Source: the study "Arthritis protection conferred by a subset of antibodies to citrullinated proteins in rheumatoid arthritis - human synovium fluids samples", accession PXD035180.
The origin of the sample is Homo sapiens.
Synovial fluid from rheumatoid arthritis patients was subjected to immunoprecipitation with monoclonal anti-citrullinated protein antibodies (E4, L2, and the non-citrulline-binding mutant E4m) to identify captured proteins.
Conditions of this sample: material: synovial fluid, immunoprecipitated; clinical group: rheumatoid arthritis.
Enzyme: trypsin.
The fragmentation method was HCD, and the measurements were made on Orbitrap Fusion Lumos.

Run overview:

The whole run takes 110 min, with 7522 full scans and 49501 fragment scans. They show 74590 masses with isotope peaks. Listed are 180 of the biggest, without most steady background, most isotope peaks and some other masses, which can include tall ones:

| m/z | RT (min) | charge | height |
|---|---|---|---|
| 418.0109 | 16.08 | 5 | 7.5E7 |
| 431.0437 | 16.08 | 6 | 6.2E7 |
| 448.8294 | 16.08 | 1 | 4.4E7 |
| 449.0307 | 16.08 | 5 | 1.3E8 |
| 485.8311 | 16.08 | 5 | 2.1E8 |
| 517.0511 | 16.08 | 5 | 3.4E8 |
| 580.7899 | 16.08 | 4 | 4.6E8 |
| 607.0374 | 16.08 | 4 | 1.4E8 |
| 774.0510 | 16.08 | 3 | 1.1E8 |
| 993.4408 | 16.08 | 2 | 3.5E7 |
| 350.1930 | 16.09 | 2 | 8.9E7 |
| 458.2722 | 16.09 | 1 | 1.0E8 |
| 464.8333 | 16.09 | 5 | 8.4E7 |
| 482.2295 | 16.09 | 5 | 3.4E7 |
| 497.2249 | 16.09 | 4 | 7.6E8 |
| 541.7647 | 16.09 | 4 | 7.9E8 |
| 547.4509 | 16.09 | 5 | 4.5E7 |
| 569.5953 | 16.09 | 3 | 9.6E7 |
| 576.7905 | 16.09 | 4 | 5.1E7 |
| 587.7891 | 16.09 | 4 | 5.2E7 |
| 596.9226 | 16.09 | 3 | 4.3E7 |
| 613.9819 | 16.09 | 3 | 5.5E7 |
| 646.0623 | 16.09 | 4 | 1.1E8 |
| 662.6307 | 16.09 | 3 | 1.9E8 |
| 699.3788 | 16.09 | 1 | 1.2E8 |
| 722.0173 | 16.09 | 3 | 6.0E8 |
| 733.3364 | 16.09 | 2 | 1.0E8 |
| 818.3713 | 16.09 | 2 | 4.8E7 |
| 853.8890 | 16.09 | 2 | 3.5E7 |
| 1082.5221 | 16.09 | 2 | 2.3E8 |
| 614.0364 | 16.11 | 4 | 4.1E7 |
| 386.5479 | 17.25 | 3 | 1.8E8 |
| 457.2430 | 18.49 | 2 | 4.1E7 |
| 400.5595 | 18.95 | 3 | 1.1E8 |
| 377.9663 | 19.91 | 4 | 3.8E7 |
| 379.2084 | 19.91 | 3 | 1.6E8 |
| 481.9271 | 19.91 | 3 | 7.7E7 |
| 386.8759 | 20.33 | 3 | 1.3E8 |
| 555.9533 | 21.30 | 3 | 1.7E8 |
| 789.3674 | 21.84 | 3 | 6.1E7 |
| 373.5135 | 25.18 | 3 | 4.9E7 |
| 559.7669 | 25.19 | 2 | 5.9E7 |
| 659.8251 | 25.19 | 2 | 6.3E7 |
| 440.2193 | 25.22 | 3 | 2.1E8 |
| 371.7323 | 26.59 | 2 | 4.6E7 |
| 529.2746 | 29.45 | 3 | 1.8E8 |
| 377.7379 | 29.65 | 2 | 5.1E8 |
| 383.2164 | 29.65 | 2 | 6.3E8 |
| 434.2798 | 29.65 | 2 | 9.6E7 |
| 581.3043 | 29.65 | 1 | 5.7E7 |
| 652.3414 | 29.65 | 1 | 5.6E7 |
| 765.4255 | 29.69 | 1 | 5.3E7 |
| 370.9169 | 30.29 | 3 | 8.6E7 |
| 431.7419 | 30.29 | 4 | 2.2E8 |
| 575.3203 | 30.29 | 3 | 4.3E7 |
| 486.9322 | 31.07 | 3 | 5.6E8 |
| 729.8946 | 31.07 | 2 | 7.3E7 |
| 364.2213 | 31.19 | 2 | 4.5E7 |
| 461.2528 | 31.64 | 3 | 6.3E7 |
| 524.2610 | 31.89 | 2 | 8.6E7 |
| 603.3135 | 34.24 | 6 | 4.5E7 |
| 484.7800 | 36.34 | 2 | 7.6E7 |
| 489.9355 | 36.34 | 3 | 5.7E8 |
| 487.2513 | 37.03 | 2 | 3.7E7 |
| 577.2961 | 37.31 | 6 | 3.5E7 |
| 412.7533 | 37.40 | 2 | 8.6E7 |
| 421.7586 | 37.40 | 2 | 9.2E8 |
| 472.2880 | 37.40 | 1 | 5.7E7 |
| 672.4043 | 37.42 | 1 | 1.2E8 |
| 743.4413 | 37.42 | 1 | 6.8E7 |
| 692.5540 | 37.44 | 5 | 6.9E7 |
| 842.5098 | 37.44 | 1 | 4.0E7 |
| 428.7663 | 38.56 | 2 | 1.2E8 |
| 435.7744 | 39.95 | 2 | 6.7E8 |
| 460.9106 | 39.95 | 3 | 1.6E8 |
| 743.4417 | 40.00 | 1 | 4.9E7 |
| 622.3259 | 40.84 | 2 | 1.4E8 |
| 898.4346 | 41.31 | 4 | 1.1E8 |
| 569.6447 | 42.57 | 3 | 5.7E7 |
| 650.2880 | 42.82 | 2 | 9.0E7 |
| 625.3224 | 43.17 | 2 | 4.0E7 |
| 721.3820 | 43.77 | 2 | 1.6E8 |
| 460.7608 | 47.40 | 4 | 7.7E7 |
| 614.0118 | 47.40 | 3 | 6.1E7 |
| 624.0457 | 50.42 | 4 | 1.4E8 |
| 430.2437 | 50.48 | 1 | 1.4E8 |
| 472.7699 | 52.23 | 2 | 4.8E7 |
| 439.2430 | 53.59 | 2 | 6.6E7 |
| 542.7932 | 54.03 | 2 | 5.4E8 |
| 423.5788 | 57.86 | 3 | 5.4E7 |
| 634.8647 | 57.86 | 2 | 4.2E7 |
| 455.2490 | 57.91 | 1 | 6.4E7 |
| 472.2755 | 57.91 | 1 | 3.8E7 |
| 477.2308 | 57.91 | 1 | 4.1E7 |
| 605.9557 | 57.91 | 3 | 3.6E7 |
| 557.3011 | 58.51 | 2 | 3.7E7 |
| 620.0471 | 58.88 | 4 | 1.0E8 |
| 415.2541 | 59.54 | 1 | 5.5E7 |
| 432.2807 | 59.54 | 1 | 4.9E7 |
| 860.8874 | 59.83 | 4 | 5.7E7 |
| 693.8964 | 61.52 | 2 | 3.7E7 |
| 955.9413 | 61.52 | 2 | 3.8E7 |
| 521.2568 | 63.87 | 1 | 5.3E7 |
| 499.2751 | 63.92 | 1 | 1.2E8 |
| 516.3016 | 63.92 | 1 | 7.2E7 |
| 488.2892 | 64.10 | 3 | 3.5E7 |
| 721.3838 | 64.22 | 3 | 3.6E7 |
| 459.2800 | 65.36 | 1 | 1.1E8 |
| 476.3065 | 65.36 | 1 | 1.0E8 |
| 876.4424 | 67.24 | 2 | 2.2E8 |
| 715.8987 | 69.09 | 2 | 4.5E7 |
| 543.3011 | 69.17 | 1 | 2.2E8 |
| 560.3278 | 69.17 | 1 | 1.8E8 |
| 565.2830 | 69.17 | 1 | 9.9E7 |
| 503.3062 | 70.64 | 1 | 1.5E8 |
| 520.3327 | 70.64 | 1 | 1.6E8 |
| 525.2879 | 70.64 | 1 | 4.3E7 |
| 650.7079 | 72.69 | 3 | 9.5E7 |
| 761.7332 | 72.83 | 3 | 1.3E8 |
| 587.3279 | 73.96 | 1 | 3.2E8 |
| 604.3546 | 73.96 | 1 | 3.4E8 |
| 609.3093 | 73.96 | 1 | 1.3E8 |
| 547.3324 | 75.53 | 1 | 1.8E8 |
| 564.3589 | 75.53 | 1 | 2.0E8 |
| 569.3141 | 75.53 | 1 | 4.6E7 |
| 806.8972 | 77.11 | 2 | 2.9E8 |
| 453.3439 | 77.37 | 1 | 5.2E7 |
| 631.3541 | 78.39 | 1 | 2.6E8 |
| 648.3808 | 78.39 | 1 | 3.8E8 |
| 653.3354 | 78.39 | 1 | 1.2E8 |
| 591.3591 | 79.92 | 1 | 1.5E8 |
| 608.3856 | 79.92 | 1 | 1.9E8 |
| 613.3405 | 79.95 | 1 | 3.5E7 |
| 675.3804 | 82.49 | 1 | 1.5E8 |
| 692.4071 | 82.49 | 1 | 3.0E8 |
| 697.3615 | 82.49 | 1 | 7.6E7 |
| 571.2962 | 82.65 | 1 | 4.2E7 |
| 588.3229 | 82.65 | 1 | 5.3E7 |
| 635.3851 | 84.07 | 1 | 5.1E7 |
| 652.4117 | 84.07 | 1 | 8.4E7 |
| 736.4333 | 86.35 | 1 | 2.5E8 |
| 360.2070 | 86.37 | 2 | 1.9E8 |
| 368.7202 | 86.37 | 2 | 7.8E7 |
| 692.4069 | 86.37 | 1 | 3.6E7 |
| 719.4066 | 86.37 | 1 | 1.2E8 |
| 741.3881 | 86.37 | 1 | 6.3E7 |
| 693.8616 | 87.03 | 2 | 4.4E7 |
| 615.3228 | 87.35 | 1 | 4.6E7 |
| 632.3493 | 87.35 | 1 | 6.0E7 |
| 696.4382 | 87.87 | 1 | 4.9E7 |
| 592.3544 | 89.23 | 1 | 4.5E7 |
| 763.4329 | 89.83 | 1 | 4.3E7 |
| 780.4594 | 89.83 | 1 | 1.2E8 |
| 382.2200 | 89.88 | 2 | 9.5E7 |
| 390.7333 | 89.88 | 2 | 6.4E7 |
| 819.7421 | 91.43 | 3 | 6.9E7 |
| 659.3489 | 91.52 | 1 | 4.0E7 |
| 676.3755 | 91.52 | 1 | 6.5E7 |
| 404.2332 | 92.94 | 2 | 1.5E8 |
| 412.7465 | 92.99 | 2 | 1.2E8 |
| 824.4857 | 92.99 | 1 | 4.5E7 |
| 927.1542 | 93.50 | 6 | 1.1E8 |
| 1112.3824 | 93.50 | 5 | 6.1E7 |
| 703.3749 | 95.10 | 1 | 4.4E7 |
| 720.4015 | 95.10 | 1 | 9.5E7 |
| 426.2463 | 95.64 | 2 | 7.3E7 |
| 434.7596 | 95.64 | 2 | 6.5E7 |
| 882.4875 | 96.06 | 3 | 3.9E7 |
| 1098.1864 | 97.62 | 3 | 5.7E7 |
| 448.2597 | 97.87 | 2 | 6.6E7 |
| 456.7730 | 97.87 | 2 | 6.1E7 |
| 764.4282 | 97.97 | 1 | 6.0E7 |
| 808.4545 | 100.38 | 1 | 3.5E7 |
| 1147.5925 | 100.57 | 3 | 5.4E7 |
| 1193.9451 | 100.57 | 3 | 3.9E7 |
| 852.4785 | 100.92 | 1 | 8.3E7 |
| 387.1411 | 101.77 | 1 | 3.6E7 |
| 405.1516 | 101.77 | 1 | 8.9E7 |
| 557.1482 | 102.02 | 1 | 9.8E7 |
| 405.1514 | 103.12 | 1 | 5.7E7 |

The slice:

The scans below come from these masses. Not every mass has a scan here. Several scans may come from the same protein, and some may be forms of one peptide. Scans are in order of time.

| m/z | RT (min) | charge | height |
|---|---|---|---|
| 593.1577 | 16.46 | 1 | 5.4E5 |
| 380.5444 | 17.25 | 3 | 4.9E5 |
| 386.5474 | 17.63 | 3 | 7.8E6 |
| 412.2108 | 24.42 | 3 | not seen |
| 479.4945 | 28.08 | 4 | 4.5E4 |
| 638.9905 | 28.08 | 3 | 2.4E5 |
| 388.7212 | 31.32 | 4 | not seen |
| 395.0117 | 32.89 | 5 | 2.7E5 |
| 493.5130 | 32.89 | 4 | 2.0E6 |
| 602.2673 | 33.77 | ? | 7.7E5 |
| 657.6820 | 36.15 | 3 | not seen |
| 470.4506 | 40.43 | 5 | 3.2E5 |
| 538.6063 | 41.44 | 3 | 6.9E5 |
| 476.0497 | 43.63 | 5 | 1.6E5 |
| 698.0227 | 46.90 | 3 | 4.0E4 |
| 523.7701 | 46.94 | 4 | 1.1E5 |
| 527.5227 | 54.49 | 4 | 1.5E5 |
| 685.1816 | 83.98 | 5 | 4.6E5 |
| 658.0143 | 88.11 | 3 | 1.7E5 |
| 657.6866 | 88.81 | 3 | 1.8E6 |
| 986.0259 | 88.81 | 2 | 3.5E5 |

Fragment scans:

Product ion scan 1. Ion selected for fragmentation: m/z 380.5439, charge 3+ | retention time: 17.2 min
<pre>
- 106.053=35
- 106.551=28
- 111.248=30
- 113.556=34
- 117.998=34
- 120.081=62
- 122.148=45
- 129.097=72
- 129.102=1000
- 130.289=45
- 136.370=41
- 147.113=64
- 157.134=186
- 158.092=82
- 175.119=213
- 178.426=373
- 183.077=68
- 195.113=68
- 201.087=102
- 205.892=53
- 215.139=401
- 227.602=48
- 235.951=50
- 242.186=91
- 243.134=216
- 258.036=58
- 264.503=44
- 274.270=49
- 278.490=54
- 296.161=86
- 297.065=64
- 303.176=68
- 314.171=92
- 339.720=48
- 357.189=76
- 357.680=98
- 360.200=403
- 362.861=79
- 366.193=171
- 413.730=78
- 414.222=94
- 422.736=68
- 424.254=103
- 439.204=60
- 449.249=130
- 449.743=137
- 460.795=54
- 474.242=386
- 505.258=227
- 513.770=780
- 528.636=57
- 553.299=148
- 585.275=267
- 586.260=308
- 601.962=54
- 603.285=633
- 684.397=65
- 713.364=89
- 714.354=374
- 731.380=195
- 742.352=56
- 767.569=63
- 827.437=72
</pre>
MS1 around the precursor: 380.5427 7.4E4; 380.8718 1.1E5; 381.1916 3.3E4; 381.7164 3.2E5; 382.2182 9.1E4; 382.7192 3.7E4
Best hit: not identified

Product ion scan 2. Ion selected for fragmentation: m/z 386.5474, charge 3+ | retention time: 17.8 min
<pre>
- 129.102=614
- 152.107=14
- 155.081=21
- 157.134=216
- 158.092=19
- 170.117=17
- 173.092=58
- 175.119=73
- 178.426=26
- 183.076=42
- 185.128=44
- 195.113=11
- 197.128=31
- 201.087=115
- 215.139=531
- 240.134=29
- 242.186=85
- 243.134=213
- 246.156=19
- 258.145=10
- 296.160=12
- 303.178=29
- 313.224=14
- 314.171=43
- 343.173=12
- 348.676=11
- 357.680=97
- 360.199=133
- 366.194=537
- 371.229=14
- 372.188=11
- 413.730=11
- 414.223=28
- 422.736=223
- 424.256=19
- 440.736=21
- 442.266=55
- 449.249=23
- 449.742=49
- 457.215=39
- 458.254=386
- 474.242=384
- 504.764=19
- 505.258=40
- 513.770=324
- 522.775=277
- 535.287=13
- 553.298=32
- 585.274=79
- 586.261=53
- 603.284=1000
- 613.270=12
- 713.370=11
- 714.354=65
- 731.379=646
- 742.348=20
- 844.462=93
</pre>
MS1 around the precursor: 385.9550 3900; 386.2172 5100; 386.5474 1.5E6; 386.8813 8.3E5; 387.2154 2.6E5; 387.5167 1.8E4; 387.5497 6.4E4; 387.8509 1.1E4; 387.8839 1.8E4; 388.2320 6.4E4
Best hit: LEALKENGGAR (secure)
Fragment matches: 157.13 = AL-CO internal | 158.09 = y1-NH3 | 173.09 = EA-CO internal | 175.12 = y1 | 183.08 = EA-H2O internal | 185.13 = AL internal | 201.09 = EA internal | 215.14 = a2 | 240.13 = KE-H2O internal | 242.19 = LK internal | 243.13 = b2 | 246.16 = y2 | 258.15 = KE internal | 296.16 = b3-H2O | 303.18 = y3 | 313.22 = ALK internal | 314.17 = b3 | 343.17 = y4-NH3 | 357.68 = y7-NH3^2+ | 360.20 = y4 | 366.19 = y7^2+ | 371.23 = LKE internal | 372.19 = KEN internal | 413.73 = y8-H2O^2+ | 414.22 = y8-NH3^2+ | 422.74 = y8^2+ | 442.27 = EALK internal | 449.25 = y9-H2O^2+ | 449.74 = y9-NH3^2+ | 457.22 = y5-NH3 | 458.25 = y9^2+ | 474.24 = y5 | 513.77 = y10-H2O^2+ | 522.78 = y10^2+ | 585.27 = y6-H2O | 586.26 = y6-NH3 | 603.28 = y6 | 713.37 = y7-H2O | 714.35 = y7-NH3 | 731.38 = y7 | 844.46 = y8

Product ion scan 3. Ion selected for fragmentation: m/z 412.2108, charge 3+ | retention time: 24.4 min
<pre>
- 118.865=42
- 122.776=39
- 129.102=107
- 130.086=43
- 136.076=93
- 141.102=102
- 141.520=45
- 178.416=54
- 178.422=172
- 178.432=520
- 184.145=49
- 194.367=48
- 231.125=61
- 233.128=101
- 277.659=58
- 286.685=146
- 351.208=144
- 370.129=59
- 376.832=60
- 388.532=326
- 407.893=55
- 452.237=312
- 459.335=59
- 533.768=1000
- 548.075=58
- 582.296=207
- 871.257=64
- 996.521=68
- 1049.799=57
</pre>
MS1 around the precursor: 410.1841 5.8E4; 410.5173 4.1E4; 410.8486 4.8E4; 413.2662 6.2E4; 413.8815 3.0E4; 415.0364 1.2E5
Best hit: APYSDELRQR (secure)
Fragment matches: 136.08 = immonium Y | 141.10 = a2 | 286.69 = y4^2+ | 351.21 = y5^2+ | 388.53 = y9^3+ | 452.24 = y7^2+ | 533.77 = y8^2+ | 582.30 = y9^2+

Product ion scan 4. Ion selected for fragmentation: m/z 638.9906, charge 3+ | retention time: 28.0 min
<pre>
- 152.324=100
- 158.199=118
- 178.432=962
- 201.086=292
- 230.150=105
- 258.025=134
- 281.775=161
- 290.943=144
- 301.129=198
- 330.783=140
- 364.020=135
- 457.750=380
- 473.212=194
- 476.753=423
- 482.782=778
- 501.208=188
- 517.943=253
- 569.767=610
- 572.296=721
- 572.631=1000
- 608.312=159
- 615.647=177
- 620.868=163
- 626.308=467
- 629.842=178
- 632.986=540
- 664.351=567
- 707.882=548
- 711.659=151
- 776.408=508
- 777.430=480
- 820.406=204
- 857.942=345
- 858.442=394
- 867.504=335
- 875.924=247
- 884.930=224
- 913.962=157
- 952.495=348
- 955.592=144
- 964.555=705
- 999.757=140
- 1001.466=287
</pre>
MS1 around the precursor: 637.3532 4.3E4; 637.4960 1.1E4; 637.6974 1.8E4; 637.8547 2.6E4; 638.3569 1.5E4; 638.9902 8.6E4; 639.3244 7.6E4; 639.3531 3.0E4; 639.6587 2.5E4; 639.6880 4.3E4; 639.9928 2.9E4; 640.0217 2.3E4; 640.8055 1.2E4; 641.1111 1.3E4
Best hit: AEYHAKATEHLSTLSEK (secure)
Fragment matches: 201.09 = b2 | 301.13 = YH internal | 457.75 = y8^2+ | 473.21 = a4 | 501.21 = b4 | 517.94 = y14^3+ | 569.77 = b10^2+ | 572.30 = y15^3+ | 572.63 = y15^3+ M+1 | 608.31 = y11^2+ | 626.31 = b11^2+ | 632.99 = precursor-H2O^3+ | 664.35 = y6 | 707.88 = y13^2+ | 776.41 = y14^2+ | 777.43 = y7 | 820.41 = b15^2+ | 857.94 = y15^2+ | 858.44 = y15^2+ M+1 | 875.92 = b16-H2O^2+ | 884.93 = b16^2+ | 1001.47 = b9

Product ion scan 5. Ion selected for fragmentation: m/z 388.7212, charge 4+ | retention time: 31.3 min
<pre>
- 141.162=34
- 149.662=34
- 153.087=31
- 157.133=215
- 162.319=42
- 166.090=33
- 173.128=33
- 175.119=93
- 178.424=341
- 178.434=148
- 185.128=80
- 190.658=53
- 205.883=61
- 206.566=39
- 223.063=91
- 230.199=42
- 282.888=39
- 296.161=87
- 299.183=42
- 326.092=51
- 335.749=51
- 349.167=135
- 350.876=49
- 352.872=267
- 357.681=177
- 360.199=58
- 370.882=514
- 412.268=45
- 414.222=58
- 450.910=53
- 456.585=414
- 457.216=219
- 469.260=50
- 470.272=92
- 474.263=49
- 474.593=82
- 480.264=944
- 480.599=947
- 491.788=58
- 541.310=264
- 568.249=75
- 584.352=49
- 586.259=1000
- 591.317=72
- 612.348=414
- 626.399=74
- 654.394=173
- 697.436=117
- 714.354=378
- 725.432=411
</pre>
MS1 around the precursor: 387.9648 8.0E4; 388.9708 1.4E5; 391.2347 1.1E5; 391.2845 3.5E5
Best hit: LAARLEALKEN[-17.0265]GGAR (favoured)
Fragment matches: 157.13 = a2 | 175.12 = y1 | 185.13 = b2 | 299.18 = AAR internal | 349.17 = y7-NH3^2+ | 357.68 = y7^2+ | 360.20 = y4 | 412.27 = b4 | 414.22 = y8^2+ | 456.59 = y13^3+ | 457.22 = y5 | 470.27 = ARLE internal | 480.26 = y14^3+ | 480.60 = y14^3+ M+1 | 568.25 = y6-H2O | 586.26 = y6 | 626.40 = a6 | 654.39 = b6 | 697.44 = a7 | 714.35 = y7 | 725.43 = b7

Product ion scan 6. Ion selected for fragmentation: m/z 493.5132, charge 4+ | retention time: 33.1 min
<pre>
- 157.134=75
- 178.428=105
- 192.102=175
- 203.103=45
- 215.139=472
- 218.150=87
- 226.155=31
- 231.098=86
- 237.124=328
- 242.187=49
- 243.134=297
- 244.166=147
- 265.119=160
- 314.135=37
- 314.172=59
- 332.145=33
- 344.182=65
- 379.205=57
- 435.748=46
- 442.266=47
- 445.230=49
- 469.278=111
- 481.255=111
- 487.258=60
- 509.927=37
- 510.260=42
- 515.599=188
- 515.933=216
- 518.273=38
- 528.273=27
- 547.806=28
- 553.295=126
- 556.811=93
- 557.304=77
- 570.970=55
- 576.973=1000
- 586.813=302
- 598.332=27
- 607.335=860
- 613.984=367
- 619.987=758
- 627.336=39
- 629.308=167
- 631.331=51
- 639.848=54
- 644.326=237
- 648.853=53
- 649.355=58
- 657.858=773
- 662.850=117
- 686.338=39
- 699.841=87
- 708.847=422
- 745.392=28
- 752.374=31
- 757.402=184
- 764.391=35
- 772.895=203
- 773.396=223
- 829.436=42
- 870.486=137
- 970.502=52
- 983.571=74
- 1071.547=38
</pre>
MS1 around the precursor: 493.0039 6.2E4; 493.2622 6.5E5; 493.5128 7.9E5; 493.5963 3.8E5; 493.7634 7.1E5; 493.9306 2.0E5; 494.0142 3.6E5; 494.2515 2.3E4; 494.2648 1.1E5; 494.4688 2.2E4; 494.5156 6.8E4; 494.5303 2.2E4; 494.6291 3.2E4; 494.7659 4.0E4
Compared with scan 2, this peptide measures about 813.40 Da heavier. The peaks in common include scan 2's b2 and b3. Moved by the same mass, divided by the ion's charge: scan 2's y7^2+ to 772.90 (y14^2+ here), y8^2+ to 829.44 (y15^2+ here).
Best hit: LEALKEN[+0.9840]GGARLAEYHAK (secure)
Fragment matches: 215.14 = a2 | 218.15 = y2 | 242.19 = LK internal | 243.13 = b2 | 314.17 = b3 | 442.27 = EALK internal | 515.60 = y14^3+ | 515.93 = y14^3+ M+1 | 518.27 = y4 | 553.30 = y15^3+ | 576.97 = y16^3+ | 586.81 = y11^2+ | 619.99 = y17^3+ | 629.31 = y5-H2O | 644.33 = y12^2+ | 699.84 = y13-H2O^2+ | 708.85 = y13^2+ | 772.90 = y14^2+ | 773.40 = y14^2+ M+1 | 829.44 = y15^2+

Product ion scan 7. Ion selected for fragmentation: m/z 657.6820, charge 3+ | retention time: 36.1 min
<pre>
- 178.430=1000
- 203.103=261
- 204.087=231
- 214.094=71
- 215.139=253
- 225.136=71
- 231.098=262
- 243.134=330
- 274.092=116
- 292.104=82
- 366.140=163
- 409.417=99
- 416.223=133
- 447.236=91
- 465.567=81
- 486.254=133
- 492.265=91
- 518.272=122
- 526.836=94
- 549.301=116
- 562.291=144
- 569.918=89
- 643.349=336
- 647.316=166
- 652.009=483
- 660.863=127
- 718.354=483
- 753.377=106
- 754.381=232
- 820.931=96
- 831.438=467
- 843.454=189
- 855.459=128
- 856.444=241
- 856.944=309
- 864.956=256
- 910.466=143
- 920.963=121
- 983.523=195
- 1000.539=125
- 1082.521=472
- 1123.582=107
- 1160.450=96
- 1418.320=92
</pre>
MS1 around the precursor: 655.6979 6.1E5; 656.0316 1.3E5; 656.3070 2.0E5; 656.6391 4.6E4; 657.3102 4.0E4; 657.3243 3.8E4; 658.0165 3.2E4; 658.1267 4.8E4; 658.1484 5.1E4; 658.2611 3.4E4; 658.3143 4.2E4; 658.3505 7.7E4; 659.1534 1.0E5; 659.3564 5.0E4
Best hit: LEALKEN[+0.9840]GGARLAEYHAK (favoured)
Fragment matches: 215.14 = a2 | 243.13 = b2 | 416.22 = y7^2+ | 486.25 = LKEN[+0.9840] internal | 518.27 = y4 | 549.30 = y10-H2O^2+ | 562.29 = b11-NH3^2+ | 647.32 = y5 | 652.01 = precursor-NH3^3+ | 718.35 = y6 | 820.93 = y15-NH3^2+ | 831.44 = y7 | 856.44 = b8 | 864.96 = y16^2+ | 920.96 = y17-NH3^2+ | 1123.58 = b11-NH3

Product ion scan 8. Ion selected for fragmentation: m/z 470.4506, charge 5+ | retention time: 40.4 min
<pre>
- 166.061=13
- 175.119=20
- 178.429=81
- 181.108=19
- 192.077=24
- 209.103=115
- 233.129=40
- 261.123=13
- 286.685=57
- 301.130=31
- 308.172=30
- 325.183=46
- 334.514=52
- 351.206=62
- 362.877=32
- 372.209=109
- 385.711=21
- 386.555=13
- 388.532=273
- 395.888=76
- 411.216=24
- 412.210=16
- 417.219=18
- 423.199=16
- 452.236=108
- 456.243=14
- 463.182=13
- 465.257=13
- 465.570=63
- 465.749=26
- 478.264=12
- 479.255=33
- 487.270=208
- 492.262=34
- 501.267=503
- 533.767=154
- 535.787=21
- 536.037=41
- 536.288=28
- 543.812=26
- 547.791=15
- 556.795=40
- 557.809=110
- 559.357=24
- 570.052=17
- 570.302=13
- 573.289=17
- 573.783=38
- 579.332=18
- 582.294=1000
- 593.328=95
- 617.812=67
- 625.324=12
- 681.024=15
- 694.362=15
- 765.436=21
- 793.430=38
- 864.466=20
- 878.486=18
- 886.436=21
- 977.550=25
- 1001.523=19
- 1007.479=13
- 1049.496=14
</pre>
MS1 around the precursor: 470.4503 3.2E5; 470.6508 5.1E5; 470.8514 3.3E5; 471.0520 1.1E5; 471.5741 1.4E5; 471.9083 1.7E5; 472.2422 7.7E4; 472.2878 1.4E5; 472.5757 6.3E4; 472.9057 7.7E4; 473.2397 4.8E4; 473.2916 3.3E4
Compared with scan 3, this peptide measures about 1113.61 Da heavier. Recurring here: scan 3's y4^2+, y5^2+, y7^2+, y8^2+, y9^2+ and y9^3+.
Best hit: AHVDALRTHLAPYSDELRQR (secure)
Fragment matches: 175.12 = y1 | 181.11 = a2 | 209.10 = b2 | 233.13 = PY-CO internal | 261.12 = PY internal | 286.69 = y4^2+ | 308.17 = b3 | 334.51 = b9^3+ | 351.21 = y5^2+ | 372.21 = b10^3+ | 388.53 = y9^3+ | 395.89 = b11^3+ | 412.21 = y10^3+ | 423.20 = b4 | 452.24 = y7^2+ | 456.24 = y19^5+ | 463.18 = PYSD internal | 492.26 = b9-H2O^2+ | 501.27 = b9^2+ | 533.77 = y8^2+ | 557.81 = b10^2+ | 573.29 = y9-H2O^2+ | 573.78 = y9-NH3^2+ | 582.29 = y9^2+ | 593.33 = b11^2+ | 617.81 = y10^2+ | 681.02 = y17^3+ | 864.47 = b8 | 886.44 = y7-NH3 | 1001.52 = b9 | 1049.50 = y8-NH3

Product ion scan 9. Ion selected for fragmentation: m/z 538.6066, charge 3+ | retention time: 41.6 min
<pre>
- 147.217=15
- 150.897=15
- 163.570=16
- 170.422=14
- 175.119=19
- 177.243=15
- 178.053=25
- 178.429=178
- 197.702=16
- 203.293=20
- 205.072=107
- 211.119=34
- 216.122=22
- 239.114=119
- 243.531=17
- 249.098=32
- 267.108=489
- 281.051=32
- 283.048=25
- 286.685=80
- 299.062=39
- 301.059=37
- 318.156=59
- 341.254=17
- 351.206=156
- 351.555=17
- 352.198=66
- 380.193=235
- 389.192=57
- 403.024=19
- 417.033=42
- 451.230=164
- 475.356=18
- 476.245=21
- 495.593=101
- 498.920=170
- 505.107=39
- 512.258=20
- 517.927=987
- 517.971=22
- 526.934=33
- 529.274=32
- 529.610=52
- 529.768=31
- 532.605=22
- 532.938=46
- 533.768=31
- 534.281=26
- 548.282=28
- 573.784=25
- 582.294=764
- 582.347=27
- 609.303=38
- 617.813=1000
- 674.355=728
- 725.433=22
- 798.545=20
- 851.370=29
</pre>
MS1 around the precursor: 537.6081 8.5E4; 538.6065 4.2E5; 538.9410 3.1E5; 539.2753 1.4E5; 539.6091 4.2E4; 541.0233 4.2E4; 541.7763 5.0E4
Against scan 3, this peptide measures about 379.19 Da heavier. Shared peaks include scan 3's y4^2+, y5^2+, y8^2+ and y9^2+.
Best hit: T[+27.9949]HLAPYSDELRQR (favoured); [+27.9949]-THLAPYSDELRQR (outside chance)
Fragment matches, taking the likeliest candidate: 175.12 = y1 | 239.11 = a2 | 249.10 = b2-H2O | 267.11 = b2 | 286.69 = y4^2+ | 351.21 = y5^2+ | 352.20 = a3 | 380.19 = b3 | 451.23 = b4 | 495.59 = y12^3+ | 532.61 = precursor-H2O^3+ | 533.77 = y8^2+ | 548.28 = b5 | 573.78 = y9-NH3^2+ | 582.29 = y9^2+ | 609.30 = y10-NH3^2+ | 617.81 = y10^2+ | 674.36 = y11^2+

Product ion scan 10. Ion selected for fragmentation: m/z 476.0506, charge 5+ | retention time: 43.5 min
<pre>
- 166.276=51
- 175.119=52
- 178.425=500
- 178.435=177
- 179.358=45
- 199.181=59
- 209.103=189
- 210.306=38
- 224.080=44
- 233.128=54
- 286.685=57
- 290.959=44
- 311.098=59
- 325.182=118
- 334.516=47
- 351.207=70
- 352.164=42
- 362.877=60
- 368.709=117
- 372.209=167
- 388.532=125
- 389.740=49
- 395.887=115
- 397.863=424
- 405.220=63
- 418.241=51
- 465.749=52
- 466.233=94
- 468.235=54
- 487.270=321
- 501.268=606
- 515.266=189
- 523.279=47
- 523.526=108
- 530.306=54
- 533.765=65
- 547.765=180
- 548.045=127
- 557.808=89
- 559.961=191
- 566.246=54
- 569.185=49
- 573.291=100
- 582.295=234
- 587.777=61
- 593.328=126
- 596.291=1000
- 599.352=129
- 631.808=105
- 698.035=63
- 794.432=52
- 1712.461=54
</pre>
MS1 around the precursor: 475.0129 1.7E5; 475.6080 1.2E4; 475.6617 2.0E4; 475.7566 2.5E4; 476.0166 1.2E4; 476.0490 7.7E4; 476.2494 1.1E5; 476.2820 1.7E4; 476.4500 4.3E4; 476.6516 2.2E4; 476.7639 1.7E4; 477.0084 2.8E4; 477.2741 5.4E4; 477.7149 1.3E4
Best hit: AHVDALRTHLAPYS[+27.9949]DELRQR (uncertain)
Fragment matches: 175.12 = y1 | 209.10 = b2 | 286.69 = y4^2+ | 334.52 = b9^3+ | 351.21 = y5^2+ | 352.16 = HVD internal | 372.21 = b10^3+ | 395.89 = b11^3+ | 397.86 = y9^3+ | 466.23 = y7^2+ | 501.27 = b9^2+ | 547.77 = y8^2+ | 557.81 = b10^2+ | 587.78 = y9-NH3^2+ | 593.33 = b11^2+ | 596.29 = y9^2+ | 631.81 = y10^2+

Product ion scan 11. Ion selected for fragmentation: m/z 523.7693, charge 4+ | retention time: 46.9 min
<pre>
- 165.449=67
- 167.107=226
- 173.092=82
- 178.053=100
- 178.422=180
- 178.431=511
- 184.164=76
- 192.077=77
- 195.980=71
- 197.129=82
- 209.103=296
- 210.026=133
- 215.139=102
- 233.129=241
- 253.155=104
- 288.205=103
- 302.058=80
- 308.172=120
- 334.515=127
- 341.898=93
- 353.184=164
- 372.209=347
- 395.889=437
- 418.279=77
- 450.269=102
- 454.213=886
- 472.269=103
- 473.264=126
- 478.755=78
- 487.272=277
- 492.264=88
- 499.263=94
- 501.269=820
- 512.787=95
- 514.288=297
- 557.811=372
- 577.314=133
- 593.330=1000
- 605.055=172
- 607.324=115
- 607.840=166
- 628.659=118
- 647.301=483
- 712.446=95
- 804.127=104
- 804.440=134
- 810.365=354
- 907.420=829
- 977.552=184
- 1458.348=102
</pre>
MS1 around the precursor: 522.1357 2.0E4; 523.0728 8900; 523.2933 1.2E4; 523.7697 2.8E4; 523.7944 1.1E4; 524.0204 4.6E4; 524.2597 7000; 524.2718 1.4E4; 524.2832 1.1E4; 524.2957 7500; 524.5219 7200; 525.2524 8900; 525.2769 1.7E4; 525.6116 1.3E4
Compared with scan 8, this peptide measures about 256.17 Da lighter. Shared peaks include that scan's b2, b3, b9^2+, b9^3+, b10^2+, b10^3+, b11^2+ and b11^3+. Moved by the same mass, divided by the ion's charge: scan 8's y9^2+ to 454.21 (y7^2+ here).
Best hit: AHVDALRTHLAPYS[+27.9949]DELR (probable)
Fragment matches: 209.10 = b2 | 288.21 = y2 | 308.17 = b3 | 334.52 = b9^3+ | 372.21 = b10^3+ | 395.89 = b11^3+ | 454.21 = y7^2+ | 492.26 = b9-H2O^2+ | 501.27 = b9^2+ | 557.81 = b10^2+ | 593.33 = b11^2+ | 607.32 = b6 | 628.66 = y16^3+ | 647.30 = y5 | 810.37 = y6 | 907.42 = y7

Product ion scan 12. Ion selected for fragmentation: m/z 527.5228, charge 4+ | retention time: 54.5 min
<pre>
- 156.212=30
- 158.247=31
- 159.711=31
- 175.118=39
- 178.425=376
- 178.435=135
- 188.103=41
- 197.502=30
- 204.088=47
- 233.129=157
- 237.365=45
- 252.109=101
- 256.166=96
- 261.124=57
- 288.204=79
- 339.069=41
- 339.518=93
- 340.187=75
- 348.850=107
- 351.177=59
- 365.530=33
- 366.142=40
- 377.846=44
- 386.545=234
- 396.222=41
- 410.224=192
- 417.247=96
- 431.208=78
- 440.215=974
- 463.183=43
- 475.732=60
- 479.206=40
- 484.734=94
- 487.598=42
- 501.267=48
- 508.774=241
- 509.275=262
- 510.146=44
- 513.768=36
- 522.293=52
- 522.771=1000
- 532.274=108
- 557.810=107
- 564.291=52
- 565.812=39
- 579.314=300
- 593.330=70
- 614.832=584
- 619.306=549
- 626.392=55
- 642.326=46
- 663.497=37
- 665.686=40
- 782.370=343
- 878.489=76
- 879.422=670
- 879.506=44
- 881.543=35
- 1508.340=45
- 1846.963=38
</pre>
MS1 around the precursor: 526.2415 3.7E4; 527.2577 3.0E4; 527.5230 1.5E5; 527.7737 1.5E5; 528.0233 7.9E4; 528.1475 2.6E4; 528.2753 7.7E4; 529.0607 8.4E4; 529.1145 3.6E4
Best hit: [+43.0058]-AHVDALRTHLAPYSDELR (favoured)
Fragment matches: 175.12 = y1 | 233.13 = PY-CO internal | 252.11 = b2 | 261.12 = PY internal | 288.20 = y2 | 348.85 = b9^3+ | 351.18 = b3 | 386.55 = b10^3+ | 410.22 = b11^3+ | 417.25 = y3 | 431.21 = y7-H2O^2+ | 440.22 = y7^2+ | 463.18 = PYSD internal | 475.73 = y8^2+ | 513.77 = b9-H2O^2+ | 522.77 = b9^2+ | 532.27 = y4 | 579.31 = b10^2+ | 614.83 = b11^2+ | 619.31 = y5 | 642.33 = y11-H2O^2+ | 782.37 = y6 | 879.42 = y7

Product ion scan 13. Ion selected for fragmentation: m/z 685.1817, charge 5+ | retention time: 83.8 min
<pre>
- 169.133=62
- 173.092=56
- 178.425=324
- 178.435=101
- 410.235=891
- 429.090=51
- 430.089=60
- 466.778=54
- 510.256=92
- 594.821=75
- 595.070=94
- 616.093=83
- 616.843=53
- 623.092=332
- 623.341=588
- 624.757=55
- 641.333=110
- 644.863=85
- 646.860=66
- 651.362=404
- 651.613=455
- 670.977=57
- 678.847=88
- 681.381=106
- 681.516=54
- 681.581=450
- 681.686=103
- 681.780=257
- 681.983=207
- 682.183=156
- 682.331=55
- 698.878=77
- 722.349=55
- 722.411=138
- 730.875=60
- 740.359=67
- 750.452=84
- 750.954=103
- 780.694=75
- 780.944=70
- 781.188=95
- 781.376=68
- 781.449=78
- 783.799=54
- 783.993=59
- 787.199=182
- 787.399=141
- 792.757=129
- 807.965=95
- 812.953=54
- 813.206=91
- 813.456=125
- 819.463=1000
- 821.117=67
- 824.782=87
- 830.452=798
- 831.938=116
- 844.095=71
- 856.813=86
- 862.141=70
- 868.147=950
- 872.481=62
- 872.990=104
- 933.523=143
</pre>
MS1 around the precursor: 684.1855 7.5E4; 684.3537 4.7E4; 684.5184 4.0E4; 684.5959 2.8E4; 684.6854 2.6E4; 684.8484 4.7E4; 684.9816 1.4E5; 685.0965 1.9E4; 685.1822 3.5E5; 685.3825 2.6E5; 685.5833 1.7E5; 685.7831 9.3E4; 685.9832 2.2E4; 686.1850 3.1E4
Best hit: ATEHLSTLSEKAKPALEDLRQGLLPVLESFK as its M+1 isotope (probable)
Fragment matches: 173.09 = b2 | 410.24 = y7^2+ | 466.78 = y8^2+ | 510.26 = y4 | 623.34 = y5 | 624.76 = y28^5+ | 641.33 = b18^3+ | 681.38 = precursor-H2O^5+ | 681.58 = precursor-NH3^5+ | 681.78 = precursor-NH3^5+ M+1 | 681.98 = precursor-NH3^5+ M+2 | 682.18 = precursor-NH3^5+ M+3 | 698.88 = b13^2+ | 722.35 = b7-H2O | 722.41 = y6 | 740.36 = b7 | 750.45 = y13^2+ | 750.95 = y13^2+ M+1 | 792.76 = b22^3+ | 807.97 = y14^2+ | 819.46 = y7 | 830.45 = b23^3+ | 856.81 = y23^3+ | 868.15 = b24^3+ | 872.48 = y15^2+ | 933.52 = b26^3+

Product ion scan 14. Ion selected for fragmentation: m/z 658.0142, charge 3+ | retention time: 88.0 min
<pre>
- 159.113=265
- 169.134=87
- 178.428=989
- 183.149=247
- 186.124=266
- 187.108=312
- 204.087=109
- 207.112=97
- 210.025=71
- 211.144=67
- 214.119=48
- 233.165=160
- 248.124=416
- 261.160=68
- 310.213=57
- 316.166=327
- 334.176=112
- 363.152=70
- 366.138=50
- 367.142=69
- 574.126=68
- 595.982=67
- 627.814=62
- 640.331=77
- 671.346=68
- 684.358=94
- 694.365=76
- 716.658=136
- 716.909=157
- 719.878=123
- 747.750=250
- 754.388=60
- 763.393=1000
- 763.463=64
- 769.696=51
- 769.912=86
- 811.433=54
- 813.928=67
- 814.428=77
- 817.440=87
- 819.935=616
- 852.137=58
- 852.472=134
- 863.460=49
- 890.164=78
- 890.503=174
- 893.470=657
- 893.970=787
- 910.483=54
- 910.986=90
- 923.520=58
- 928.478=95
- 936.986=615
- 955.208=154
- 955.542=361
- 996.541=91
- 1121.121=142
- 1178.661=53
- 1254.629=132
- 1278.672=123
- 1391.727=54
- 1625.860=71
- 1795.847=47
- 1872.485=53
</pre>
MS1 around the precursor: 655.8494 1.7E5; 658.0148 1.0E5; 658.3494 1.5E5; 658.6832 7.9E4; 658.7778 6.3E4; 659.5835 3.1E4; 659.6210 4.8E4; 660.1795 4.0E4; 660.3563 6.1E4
Best hit: VSFLSALEEYTKKLN[+0.9840]TQ (secure)
Fragment matches: 159.11 = a2 | 187.11 = b2 | 233.17 = FL-CO internal | 248.12 = y2 | 261.16 = FL internal | 316.17 = b3-H2O | 334.18 = b3 | 363.15 = y3 | 595.98 = y15^3+ | 627.81 = y10^2+ | 684.36 = y11^2+ | 719.88 = y12^2+ | 754.39 = y13-H2O^2+ | 763.39 = y13^2+ | 819.94 = y14^2+ | 893.47 = y15^2+ | 893.97 = y15^2+ M+1 | 928.48 = y16-NH3^2+ | 936.99 = y16^2+ | 996.54 = y8 | 1254.63 = y10

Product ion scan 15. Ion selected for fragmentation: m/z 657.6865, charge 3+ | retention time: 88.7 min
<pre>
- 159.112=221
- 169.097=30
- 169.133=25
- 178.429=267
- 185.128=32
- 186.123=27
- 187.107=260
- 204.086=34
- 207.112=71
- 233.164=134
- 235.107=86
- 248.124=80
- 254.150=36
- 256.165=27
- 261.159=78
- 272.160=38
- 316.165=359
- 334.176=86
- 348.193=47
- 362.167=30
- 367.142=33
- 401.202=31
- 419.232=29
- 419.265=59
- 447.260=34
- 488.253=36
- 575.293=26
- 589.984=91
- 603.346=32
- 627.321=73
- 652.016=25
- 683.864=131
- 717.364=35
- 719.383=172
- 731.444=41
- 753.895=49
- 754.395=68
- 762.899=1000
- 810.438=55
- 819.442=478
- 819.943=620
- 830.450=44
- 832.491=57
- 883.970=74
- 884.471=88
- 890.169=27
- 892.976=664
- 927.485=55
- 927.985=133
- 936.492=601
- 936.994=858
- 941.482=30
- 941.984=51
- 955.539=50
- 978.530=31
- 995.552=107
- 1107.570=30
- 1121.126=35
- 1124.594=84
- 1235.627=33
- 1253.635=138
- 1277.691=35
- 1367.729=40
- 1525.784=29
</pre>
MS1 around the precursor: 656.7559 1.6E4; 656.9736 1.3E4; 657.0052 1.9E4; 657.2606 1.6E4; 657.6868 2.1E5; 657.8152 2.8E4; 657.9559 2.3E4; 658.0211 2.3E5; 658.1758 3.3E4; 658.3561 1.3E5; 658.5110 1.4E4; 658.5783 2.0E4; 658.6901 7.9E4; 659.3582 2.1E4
Against scan 14, this peptide measures about 0.98 Da lighter. Recurring here: that scan's b2, b3 and y2. Moved by the same mass, divided by the ion's charge: scan 14's y3 to 362.17, y8 to 995.55, y10 to 1253.64, y10^2+ to 627.32, y11^2+ to 683.86.
Best hit: VSFLSALEEYTKKLNTQ (secure)
Fragment matches: 159.11 = a2 | 169.10 = b2-H2O | 185.13 = AL internal | 187.11 = b2 | 207.11 = SF-CO internal | 233.16 = FL-CO internal | 235.11 = SF internal | 248.12 = y2 | 254.15 = LSA-H2O internal | 261.16 = FL internal | 272.16 = LSA internal | 316.17 = b3-H2O | 334.18 = b3 | 348.19 = SFL internal | 362.17 = y3 | 401.20 = SALE internal | 419.23 = FLSA internal | 419.27 = a4 | 447.26 = b4 | 603.35 = y5 | 627.32 = y10^2+ | 652.02 = precursor-NH3^3+ | 683.86 = y11^2+ | 719.38 = y12^2+ | 731.44 = y6 | 753.90 = y13-H2O^2+ | 754.40 = y13-H2O^2+ M+1 | 762.90 = y13^2+ | 810.44 = y14-H2O^2+ | 819.44 = y14^2+ | 819.94 = y14^2+ M+1 | 832.49 = y7 | 883.97 = y15-H2O^2+ | 884.47 = y15-H2O^2+ M+1 | 892.98 = y15^2+ | 927.49 = y16-H2O^2+ | 927.99 = y16-NH3^2+ | 936.49 = y16^2+ | 936.99 = y16^2+ M+1 | 978.53 = y8-NH3 | 995.55 = y8 | 1107.57 = y9-NH3 | 1124.59 = y9 | 1235.63 = y10-H2O | 1253.64 = y10

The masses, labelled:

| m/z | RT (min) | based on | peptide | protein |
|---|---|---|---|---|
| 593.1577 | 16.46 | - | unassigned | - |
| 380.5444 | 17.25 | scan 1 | unassigned | - |
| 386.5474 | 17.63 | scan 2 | LEALKENGGAR | APOA1 |
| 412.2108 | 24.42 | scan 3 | APYSDELRQR | APOA1 |
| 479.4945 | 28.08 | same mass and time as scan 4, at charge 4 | AEYHAKATEHLSTLSEK | APOA1 |
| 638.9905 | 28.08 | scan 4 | AEYHAKATEHLSTLSEK | APOA1 |
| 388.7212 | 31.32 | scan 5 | LAARLEALKEN[-17.0265]GGAR (uncertain) | APOA1, if the peptide is right |
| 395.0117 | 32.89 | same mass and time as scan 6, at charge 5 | LEALKEN[+0.9840]GGARLAEYHAK | APOA1 |
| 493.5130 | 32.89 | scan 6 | LEALKEN[+0.9840]GGARLAEYHAK | APOA1 |
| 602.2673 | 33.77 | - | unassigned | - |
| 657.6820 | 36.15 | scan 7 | LEALKEN[+0.9840]GGARLAEYHAK (uncertain) | APOA1, if the peptide is right |
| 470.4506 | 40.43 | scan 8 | AHVDALRTHLAPYSDELRQR | APOA1 |
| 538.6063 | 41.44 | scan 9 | T[+27.9949]HLAPYSDELRQR (site uncertain) | APOA1 |
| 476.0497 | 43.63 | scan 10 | AHVDALRTHLAPYS[+27.9949]DELRQR (only a guess) | APOA1, if the peptide is right |
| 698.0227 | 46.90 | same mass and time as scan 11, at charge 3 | AHVDALRTHLAPYS[+27.9949]DELR | APOA1 |
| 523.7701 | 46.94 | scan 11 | AHVDALRTHLAPYS[+27.9949]DELR | APOA1 |
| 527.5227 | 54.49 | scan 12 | [+43.0058]-AHVDALRTHLAPYSDELR (uncertain) | APOA1, if the peptide is right |
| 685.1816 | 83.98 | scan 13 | ATEHLSTLSEKAKPALEDLRQGLLPVLESFK as its M+1 isotope | APOA1 |
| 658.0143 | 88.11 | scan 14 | VSFLSALEEYTKKLN[+0.9840]TQ | APOA1 |
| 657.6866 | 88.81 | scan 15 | VSFLSALEEYTKKLNTQ | APOA1 |
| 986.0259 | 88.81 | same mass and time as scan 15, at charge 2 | VSFLSALEEYTKKLNTQ | APOA1 |

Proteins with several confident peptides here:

- Scans 2, 3, 4, 6, 8, 9, 11, 13, 14 and 15: 9 peptides of Apolipoprotein A-I (APOA1, P02647). These scans cover residues 178-197 and 202-267 of its 267 residues. Scans 5, 7, 10 and 12 may belong here too.